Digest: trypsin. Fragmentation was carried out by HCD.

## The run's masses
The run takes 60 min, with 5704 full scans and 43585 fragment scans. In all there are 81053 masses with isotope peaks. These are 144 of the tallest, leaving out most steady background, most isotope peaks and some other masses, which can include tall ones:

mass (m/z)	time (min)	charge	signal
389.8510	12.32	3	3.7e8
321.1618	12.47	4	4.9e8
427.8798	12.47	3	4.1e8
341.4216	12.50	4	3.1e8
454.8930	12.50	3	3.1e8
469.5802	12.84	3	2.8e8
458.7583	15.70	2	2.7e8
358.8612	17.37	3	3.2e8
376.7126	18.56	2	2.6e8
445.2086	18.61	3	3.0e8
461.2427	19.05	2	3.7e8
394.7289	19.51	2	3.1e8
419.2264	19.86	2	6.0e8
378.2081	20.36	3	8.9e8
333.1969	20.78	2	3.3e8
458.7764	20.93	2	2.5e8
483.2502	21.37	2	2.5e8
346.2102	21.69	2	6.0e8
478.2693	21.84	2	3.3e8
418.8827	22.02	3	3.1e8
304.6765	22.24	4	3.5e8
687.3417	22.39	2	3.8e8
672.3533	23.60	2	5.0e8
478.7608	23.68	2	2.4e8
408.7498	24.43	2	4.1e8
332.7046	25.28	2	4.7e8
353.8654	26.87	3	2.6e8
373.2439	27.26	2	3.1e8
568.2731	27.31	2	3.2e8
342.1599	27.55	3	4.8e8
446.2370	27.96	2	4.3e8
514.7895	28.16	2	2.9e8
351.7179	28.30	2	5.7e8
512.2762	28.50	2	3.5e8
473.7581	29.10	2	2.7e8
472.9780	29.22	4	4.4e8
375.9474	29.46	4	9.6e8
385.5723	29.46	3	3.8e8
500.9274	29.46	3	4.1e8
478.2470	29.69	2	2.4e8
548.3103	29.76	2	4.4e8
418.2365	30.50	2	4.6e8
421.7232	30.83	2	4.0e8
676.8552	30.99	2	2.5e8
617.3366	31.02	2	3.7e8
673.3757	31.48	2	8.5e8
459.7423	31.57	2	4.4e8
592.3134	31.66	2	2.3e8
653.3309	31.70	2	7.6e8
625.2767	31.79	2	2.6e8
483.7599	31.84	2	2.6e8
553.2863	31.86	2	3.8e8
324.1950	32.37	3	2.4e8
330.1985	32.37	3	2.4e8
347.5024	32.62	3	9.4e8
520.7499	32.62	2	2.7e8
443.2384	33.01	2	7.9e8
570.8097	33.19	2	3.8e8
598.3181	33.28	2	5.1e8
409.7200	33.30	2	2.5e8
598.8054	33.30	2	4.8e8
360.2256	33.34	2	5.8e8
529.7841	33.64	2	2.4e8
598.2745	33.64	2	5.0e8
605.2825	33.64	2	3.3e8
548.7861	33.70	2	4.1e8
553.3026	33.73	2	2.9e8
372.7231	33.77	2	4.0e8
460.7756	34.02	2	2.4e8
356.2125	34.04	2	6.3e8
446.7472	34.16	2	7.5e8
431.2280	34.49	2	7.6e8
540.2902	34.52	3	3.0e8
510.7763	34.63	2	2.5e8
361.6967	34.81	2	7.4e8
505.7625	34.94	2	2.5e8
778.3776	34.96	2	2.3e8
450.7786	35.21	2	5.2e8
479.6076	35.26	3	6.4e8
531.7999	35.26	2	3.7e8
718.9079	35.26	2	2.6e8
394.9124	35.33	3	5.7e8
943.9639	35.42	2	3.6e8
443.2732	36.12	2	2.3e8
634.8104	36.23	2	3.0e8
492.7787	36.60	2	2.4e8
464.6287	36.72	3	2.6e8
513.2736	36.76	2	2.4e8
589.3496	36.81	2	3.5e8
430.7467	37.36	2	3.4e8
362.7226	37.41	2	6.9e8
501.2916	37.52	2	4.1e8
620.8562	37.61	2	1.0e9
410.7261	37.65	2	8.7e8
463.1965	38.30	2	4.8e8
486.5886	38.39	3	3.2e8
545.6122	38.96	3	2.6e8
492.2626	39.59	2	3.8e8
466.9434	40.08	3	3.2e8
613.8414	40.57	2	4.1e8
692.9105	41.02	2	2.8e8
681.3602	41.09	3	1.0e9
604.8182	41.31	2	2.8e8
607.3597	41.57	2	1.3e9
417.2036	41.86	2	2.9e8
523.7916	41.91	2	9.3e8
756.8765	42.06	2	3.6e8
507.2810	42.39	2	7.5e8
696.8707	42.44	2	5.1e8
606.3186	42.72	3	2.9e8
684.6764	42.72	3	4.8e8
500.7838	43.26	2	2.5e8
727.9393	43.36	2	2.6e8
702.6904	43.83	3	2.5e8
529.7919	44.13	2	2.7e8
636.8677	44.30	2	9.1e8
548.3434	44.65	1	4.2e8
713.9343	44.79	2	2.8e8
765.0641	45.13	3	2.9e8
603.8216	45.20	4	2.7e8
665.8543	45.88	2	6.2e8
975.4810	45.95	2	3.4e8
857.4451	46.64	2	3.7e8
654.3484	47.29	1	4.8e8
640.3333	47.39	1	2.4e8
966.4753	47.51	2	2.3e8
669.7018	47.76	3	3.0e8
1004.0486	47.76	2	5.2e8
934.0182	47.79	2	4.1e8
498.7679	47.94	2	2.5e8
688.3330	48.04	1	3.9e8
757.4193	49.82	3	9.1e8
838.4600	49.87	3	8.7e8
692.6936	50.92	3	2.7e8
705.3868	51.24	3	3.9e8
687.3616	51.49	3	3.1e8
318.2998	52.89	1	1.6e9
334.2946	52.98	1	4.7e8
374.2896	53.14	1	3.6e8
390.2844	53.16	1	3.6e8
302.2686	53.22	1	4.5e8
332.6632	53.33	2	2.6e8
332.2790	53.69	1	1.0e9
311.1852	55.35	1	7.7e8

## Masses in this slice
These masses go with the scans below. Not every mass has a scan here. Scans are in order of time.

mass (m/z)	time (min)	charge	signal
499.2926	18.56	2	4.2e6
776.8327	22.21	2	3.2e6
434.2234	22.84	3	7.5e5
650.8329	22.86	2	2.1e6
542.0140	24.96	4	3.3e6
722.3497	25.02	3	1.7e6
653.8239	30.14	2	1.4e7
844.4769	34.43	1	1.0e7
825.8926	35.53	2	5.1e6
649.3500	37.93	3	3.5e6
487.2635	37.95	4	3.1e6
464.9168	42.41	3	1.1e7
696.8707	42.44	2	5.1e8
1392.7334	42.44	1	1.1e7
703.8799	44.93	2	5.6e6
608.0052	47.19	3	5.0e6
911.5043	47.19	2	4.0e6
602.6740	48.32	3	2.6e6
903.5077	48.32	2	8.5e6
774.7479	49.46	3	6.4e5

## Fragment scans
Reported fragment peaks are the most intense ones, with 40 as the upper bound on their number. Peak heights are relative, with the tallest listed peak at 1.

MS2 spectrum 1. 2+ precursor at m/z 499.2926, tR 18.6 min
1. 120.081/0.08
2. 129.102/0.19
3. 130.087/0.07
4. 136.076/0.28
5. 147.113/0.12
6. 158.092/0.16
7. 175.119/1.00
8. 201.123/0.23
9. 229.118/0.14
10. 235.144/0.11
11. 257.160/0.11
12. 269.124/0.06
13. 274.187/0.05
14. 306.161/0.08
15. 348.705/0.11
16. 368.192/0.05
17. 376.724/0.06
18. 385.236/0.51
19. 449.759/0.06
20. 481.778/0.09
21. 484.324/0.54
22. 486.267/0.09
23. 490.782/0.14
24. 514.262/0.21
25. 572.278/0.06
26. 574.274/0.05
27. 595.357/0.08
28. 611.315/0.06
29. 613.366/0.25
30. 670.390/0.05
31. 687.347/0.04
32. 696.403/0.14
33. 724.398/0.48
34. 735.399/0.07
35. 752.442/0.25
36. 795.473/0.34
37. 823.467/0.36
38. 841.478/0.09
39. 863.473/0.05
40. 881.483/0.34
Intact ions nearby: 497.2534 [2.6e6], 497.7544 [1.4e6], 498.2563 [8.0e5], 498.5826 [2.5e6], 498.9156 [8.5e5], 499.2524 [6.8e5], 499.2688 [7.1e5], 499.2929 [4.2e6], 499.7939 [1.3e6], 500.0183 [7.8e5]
Fragment ions:
- 175.119: y1 +R
- 274.187: y2 +V
- 484.324: y4 +PL
- 613.366: y5 +E
- 385.236: y6++ +R
- 449.759: y7++ +E
- 229.118: b2 +VE
- 514.262: b4 +RE
- 611.315: b5 +P
- 306.161: b5++
- 724.398: b6 +L
- 823.467: b7 +V
- 158.092: y1-NH3
- 257.160: y2-NH3
- 595.357: y5-H2O
- 752.442: y6-NH3
- 376.724: y6-NH3++
- 881.483: y7-NH3
- 368.192: b3-NH3
- 201.123: a2
- 486.267: a4
- 696.403: a6
- 795.473: a7
- 490.782: p-NH3++
Best candidate: VEREPLVR (confident)

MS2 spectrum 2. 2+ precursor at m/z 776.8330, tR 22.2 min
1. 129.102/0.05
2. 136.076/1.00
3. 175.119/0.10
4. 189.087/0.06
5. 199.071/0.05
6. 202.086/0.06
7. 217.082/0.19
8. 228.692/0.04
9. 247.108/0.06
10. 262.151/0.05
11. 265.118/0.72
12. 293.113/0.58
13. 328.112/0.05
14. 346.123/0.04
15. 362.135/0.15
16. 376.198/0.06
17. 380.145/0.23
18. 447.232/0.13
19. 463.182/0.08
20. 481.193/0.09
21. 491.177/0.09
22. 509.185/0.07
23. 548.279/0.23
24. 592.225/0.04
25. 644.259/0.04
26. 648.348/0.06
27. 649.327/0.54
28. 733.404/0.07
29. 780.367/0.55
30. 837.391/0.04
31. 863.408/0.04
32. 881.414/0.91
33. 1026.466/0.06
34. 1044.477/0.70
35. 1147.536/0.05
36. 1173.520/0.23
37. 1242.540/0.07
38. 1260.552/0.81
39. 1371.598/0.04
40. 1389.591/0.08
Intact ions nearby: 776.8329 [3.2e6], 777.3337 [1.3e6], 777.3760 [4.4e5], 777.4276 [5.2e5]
Fragment ions:
- 175.119: y1 +R
- 262.151: y2 +S
- 447.232: y4 +AN
- 548.279: y5 +T
- 649.327: y6 +T
- 780.367: y7 +M
- 881.414: y8 +T
- 1044.477: y9 +Y
- 1173.520: y10 +E
- 1260.552: y11 +S
- 1389.591: y12 +E
- 293.113: b2 +YE
- 380.145: b3 +S
- 509.185: b4 +E
- 863.408: y8-H2O
- 1026.466: y9-H2O
- 1242.540: y11-H2O
- 362.135: b3-H2O
- 491.177: b4-H2O
- 265.118: a2
- 481.193: a4
- 189.087: internal ES-CO
- 199.071: internal ES-H2O
- 217.082: internal ES
- 328.112: internal ESE-H2O
- 346.123: internal ESE
- 136.076: imm(Y)
Best candidate: YESEYTMTTANSR (confident)

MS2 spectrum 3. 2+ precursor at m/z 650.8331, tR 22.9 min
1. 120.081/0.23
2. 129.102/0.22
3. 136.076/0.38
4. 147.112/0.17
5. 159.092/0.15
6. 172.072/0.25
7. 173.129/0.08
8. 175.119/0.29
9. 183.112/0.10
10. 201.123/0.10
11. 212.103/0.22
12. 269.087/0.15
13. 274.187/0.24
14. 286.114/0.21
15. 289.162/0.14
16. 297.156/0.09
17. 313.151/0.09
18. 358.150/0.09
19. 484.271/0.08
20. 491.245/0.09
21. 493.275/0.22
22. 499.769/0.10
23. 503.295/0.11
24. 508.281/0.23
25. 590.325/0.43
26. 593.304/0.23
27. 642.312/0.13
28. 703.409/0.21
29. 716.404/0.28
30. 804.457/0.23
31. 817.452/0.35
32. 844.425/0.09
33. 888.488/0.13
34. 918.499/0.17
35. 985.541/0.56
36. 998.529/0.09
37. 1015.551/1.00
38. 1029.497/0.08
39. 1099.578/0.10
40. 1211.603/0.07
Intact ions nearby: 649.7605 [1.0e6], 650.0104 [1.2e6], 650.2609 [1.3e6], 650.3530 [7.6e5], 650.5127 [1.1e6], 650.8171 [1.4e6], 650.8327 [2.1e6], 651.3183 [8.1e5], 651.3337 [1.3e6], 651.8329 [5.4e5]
Fragment ions:
- 175.119: y1 +R
- 289.162: y3 +GG
- 503.295: y5 +TI
- 590.325: y6 +S
- 703.409: y7 +L
- 804.457: y8 +T
- 918.499: y9 +N
- 1015.551: y10 +P
- 508.281: y10++
- 172.072: b2 +NG
- 286.114: b3 +N
- 998.529: y10-NH3
- 499.769: y10-NH3++
- 269.087: b3-NH3
- 173.129: internal LS-CO
- 183.112: internal LS-H2O
- 201.123: internal LS
- 212.103: internal NP
- 313.151: internal PNT
Best candidate: NGNPNTLSTIGGR (confident)

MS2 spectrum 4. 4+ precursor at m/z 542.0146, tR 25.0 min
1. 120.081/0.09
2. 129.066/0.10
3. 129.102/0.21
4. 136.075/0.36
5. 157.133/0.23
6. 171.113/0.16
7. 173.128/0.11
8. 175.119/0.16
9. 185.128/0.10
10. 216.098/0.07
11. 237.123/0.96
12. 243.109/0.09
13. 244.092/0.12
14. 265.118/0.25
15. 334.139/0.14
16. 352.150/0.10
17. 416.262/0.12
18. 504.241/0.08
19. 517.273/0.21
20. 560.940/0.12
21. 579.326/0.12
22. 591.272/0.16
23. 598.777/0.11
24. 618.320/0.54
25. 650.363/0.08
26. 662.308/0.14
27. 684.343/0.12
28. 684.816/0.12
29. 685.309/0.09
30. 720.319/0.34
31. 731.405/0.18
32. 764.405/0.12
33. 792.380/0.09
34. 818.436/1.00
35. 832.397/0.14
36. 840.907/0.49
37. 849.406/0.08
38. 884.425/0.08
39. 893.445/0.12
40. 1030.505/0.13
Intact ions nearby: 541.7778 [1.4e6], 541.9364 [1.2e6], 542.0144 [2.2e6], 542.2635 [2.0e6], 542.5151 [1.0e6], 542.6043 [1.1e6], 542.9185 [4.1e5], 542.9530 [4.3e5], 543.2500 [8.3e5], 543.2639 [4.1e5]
Fragment ions:
- 175.119: y1 +R
- 416.262: y4 +GLA
- 579.326: y5 +Y
- 650.363: y6 +A
- 764.405: y7 +N
- 893.445: y8 +E
- 1030.505: y9 +H
- 684.343: y12++ +HSI
- 792.380: y14++ +SE
- 840.907: y15++ +P
- 560.940: y15+++
- 171.113: b2 +IG
- 832.397: y15-NH3++
- 243.109: internal GAN
- 136.075: imm(Y)
Best candidate: IGANEPSEHSIHENAYGLAR (confident)

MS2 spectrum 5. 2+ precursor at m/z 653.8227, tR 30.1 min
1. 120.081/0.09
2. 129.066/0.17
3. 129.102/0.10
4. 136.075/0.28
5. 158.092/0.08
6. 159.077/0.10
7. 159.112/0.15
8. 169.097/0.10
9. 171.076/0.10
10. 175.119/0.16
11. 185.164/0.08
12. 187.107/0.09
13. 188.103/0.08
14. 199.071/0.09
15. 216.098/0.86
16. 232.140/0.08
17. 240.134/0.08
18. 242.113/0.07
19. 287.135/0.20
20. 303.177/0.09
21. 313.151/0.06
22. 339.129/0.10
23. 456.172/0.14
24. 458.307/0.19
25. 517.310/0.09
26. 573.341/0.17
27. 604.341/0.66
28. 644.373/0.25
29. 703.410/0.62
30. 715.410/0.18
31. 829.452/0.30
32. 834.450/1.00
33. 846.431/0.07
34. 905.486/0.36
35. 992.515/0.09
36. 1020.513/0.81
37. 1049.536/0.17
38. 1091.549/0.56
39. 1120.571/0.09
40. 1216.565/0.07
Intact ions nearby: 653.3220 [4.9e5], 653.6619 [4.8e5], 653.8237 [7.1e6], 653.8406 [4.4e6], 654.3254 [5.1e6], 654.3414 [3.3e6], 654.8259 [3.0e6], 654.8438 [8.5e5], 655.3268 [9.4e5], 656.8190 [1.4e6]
Fragment ions: no assignments
Best candidate: unassigned

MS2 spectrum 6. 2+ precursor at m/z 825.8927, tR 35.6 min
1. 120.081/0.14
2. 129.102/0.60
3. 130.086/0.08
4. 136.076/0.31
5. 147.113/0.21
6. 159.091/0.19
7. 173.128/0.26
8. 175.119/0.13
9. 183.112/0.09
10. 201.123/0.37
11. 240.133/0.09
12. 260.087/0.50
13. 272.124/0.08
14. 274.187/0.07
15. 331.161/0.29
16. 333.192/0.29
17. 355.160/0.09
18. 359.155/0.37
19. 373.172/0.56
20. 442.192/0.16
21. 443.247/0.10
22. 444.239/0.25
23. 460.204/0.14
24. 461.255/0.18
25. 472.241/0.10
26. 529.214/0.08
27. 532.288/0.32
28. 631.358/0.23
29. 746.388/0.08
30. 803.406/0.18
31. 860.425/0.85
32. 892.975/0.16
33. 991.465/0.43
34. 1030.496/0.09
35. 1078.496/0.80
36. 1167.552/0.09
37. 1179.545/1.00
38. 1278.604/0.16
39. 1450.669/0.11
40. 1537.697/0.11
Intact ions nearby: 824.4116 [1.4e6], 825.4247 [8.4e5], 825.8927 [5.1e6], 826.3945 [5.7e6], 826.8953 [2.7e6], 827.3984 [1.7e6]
Fragment ions:
- 147.113: y1 +K
- 333.192: y2 +W
- 461.255: y3 +Q
- 532.288: y4 +A
- 631.358: y5 +V
- 746.388: y6 +D
- 803.406: y7 +G
- 860.425: y8 +G
- 991.465: y9 +M
- 1078.496: y10 +S
- 1179.545: y11 +T
- 1278.604: y12 +V
- 1450.669: y14 +GD
- 1537.697: y15 +S
- 201.123: b2 +IS
- 373.172: b4 +GD
- 472.241: b5 +V
- 129.102: y1-H2O
- 130.086: y1-NH3
- 183.112: b2-H2O
- 240.133: b3-H2O
- 355.160: b4-H2O
- 173.128: a2
- 260.087: internal SGD
- 272.124: internal GDV
- 359.155: internal SGDV
- 159.091: imm(W)
Best candidate: ISGDVTSMGGDVAQWK (confident)

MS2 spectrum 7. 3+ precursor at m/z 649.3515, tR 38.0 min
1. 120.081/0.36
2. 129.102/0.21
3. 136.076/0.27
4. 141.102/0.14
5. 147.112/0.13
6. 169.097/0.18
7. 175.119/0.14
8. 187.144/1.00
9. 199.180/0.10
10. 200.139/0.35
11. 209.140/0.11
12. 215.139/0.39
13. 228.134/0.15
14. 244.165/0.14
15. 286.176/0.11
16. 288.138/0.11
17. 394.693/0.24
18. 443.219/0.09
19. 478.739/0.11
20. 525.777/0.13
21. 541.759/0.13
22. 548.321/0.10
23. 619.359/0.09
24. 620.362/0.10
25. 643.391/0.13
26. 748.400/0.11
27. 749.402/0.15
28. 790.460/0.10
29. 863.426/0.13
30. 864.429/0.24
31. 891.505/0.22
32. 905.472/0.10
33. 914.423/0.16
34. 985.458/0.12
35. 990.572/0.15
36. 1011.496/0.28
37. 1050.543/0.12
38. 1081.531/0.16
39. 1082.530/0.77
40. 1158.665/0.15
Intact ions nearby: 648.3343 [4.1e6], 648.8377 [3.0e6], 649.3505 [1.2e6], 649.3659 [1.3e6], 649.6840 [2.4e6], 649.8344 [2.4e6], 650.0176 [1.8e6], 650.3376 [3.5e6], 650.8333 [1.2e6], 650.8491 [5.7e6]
Fragment ions:
- 175.119: y1 +R
- 643.391: y7
- 790.460: y8 +F
- 891.505: y9 +T
- 990.572: y10 +V
- 1158.665: y12 +PA
- 288.138: b6++
- 394.693: b8++ +VN
- 443.219: b9++ +P
- 478.739: b10++ +A
- 209.140: a2
- 228.134: internal IGG
- 120.081: imm(F)
Best candidate: HVSGGHVNPAVTFGALIGGR (fairly confident)

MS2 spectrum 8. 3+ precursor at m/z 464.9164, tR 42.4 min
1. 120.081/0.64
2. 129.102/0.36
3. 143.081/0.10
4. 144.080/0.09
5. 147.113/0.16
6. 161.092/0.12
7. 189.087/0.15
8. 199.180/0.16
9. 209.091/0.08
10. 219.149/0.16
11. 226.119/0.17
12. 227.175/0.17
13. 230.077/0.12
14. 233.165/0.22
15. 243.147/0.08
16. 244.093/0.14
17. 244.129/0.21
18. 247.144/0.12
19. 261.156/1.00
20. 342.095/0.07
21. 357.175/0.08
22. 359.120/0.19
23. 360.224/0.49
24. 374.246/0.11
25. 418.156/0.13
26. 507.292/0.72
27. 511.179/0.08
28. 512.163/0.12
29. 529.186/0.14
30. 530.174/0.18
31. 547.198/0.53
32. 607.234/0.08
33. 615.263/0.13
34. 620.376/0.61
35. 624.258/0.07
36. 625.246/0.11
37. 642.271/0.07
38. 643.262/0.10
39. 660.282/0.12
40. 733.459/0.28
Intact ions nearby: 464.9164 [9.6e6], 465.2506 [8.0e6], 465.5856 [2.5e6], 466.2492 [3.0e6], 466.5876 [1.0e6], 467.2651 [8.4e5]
Fragment ions:
- 147.113: y1 +K
- 261.156: y2 +N
- 360.224: y3 +V
- 507.292: y4 +F
- 620.376: y5 +L
- 733.459: y6 +L
- 189.087: b2 +ST
- 418.156: b4 +DN
- 547.198: b5 +E
- 660.282: b6 +L
- 129.102: y1-H2O
- 243.147: y2-H2O
- 244.129: y2-NH3
- 529.186: b5-H2O
- 530.174: b5-NH3
- 642.271: b6-H2O
- 643.262: b6-NH3
- 161.092: a2
- 199.180: internal LL-CO
- 219.149: internal FV-CO
- 227.175: internal LL
- 230.077: internal DN
- 244.093: internal NE
- 247.144: internal FV
- 357.175: internal NEL
- 359.120: internal DNE
- 374.246: internal LLF
- 120.081: imm(F)
Best candidate: STDNELLLFVNK (confident)

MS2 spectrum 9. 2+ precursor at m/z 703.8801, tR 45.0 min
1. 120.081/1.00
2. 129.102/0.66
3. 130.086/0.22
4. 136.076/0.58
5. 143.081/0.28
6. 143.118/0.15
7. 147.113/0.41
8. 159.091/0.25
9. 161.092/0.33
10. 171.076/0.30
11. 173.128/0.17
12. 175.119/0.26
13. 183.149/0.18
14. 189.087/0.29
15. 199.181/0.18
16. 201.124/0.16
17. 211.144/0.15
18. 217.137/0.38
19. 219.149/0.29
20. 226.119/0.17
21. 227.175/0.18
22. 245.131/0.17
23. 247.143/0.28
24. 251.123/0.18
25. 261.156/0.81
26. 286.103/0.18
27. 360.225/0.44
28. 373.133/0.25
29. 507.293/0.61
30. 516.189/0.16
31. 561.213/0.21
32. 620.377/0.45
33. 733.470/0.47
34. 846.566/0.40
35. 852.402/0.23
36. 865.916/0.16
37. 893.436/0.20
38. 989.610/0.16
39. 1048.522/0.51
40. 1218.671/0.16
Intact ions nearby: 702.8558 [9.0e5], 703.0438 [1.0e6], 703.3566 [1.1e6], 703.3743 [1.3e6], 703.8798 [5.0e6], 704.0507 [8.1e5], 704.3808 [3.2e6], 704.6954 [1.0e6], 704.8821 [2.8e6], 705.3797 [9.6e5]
Compared with scan 8, this peptide measures about 14.02 Da heavier. Recurring here: that scan's b2, y1, y2, y3, y4, y5 and y6. Shifted by that mass: that scan's b5 to 561.213.
Fragment ions:
- 147.113: y1 +K
- 261.156: y2 +N
- 360.225: y3 +V
- 507.293: y4 +F
- 620.377: y5 +L
- 733.470: y6 +L
- 989.610: y8 +E[Methyl]L
- 1218.671: y10 +DN
- 189.087: b2 +ST
- 561.213: b5 +DNE[Methyl]
- 129.102: y1-H2O
- 130.086: y1-NH3
- 171.076: b2-H2O
- 286.103: b3-H2O
- 161.092: a2
- 199.181: internal LL-CO
- 219.149: internal FV-CO
- 227.175: internal LL
- 247.143: internal FV
- 373.133: internal DNE[Methyl]
- 120.081: imm(F)
Best candidate: STDNE[Methyl]LLLFVNK (fairly confident)

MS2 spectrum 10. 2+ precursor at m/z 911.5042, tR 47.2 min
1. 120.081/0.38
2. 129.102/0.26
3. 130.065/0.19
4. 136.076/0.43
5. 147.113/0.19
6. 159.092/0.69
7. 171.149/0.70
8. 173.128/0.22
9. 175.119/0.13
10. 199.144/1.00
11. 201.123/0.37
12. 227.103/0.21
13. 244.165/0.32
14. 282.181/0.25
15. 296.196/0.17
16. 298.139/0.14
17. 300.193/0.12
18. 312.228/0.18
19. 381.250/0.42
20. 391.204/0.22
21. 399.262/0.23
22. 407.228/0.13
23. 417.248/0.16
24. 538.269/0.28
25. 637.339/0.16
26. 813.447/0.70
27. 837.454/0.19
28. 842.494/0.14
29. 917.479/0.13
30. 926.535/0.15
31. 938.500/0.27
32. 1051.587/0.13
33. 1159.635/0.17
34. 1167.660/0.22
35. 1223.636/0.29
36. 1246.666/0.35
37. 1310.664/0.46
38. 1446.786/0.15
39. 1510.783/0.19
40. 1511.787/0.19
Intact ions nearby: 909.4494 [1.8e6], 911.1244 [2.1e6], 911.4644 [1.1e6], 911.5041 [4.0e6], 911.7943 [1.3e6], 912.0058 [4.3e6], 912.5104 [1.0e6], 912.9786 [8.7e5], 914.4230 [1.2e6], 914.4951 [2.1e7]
Fragment ions:
- 147.113: y1 +K
- 244.165: y2 +P
- 391.204: y3 +M[Oxidation]
- 538.269: y4 +F
- 637.339: y5 +V
- 837.454: y7 +SL
- 938.500: y8 +T
- 1051.587: y9 +L
- 1223.636: y11 +GD
- 1310.664: y12 +S
- 1510.783: y14 +SL
- 199.144: b2 +VV
- 312.228: b3 +I
- 399.262: b4 +S
- 129.102: y1-H2O
- 1159.635: y11-CH4SO
- 1246.666: y12-CH4SO
- 1446.786: y14-CH4SO
- 381.250: b4-H2O
- 1167.660: b12-H2O
- 171.149: a2
- 173.128: internal IS-CO
- 201.123: internal IS
- 282.181: internal VIS-H2O
- 300.193: internal VIS
- 120.081: imm(F)
- 1511.787: y14 M+1
Best candidate: VVISLSGDLTSLVFM[Oxidation]PK (confident)

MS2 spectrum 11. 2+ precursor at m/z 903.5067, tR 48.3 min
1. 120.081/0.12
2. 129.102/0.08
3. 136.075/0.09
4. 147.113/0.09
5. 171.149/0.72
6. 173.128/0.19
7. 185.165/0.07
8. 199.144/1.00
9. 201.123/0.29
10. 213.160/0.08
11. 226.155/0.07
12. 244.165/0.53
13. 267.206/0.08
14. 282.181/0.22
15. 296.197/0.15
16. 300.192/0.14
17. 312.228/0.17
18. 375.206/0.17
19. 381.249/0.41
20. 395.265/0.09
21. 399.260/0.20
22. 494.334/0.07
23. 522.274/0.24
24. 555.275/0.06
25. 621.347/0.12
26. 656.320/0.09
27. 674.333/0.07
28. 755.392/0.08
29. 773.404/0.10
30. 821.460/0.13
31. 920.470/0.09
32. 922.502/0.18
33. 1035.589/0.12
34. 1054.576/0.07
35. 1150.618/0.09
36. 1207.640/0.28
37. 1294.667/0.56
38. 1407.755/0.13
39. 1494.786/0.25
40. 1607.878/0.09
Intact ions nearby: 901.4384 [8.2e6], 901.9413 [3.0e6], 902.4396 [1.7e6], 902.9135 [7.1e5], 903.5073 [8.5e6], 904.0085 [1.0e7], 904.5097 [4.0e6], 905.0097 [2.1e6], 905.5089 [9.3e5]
Compared with scan 10, this peptide measures about 15.99 Da lighter. Recurring here: scan 10's b2, b3, b4, y1 and y2. Shifted by that mass: that scan's y3 to 375.206, y4 to 522.274, y5 to 621.347, y7 to 821.460, y8 to 922.502.
Fragment ions:
- 147.113: y1 +K
- 244.165: y2 +P
- 375.206: y3 +M
- 522.274: y4 +F
- 621.347: y5 +V
- 821.460: y7 +SL
- 922.502: y8 +T
- 1035.589: y9 +L
- 1150.618: y10 +D
- 1207.640: y11 +G
- 1294.667: y12 +S
- 1407.755: y13 +L
- 1494.786: y14 +S
- 1607.878: y15 +I
- 199.144: b2 +VV
- 312.228: b3 +I
- 399.260: b4 +S
- 129.102: y1-H2O
- 226.155: y2-H2O
- 381.249: b4-H2O
- 494.334: b5-H2O
- 1054.576: b11-H2O
- 171.149: a2
- 173.128: internal IS-CO
- 185.165: internal VI-CO
- 201.123: internal IS
- 213.160: internal VI
- 282.181: internal VIS-H2O
- 300.192: internal VIS
- 120.081: imm(F)
Best candidate: VVISLSGDLTSLVFMPK (confident)

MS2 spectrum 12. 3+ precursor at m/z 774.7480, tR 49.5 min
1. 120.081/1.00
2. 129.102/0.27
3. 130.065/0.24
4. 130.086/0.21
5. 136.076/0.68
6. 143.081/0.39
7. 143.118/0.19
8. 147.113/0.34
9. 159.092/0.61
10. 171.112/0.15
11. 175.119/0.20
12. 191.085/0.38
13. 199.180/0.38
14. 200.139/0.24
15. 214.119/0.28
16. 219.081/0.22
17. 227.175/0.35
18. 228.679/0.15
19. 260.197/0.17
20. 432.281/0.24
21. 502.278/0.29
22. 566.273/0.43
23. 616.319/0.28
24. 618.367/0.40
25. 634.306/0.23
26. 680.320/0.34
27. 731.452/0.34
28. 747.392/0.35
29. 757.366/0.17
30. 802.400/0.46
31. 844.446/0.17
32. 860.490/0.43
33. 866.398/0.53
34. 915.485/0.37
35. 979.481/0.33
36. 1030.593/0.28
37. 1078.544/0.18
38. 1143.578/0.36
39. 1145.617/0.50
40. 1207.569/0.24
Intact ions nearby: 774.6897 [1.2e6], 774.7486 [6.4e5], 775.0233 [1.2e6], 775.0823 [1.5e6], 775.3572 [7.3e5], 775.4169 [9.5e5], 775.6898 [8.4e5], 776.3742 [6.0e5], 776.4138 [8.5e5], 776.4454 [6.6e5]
Fragment ions:
- 147.113: y1 +K
- 260.197: y2 +I
- 432.281: y4 +TA
- 618.367: y5 +W
- 860.490: y7 +EI
- 1030.593: y9 +GL
- 1145.617: y10 +D
- 227.175: b2 +LL
- 747.392: b6
- 844.446: b7 +P
- 1078.544: b9 +YA
- 129.102: y1-H2O
- 130.086: y1-NH3
- 199.180: a2
- 143.118: internal AV-CO
- 171.112: internal AV
- 136.076: imm(Y)
- 159.092: imm(W)
Best candidate: LLIEDYPYAVDGLEIWTAIK (confident)

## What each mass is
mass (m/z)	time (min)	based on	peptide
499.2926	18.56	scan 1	VEREPLVR
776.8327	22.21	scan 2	YESEYTMTTANSR
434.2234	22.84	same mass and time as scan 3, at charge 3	NGNPNTLSTIGGR
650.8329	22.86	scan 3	NGNPNTLSTIGGR
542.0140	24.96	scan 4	IGANEPSEHSIHENAYGLAR
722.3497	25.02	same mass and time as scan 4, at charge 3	IGANEPSEHSIHENAYGLAR
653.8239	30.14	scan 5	unlabelled
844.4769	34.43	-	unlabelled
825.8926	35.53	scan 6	ISGDVTSMGGDVAQWK
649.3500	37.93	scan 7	HVSGGHVNPAVTFGALIGGR
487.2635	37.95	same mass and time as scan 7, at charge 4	HVSGGHVNPAVTFGALIGGR
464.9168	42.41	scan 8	STDNELLLFVNK
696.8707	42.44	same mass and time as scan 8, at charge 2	STDNELLLFVNK
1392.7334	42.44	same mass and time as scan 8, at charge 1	STDNELLLFVNK
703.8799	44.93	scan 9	STDNE[Methyl]LLLFVNK
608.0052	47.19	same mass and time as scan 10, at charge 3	VVISLSGDLTSLVFM[Oxidation]PK
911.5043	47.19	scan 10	VVISLSGDLTSLVFM[Oxidation]PK
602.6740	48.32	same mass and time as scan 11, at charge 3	VVISLSGDLTSLVFMPK
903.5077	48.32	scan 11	VVISLSGDLTSLVFMPK
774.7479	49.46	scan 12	LLIEDYPYAVDGLEIWTAIK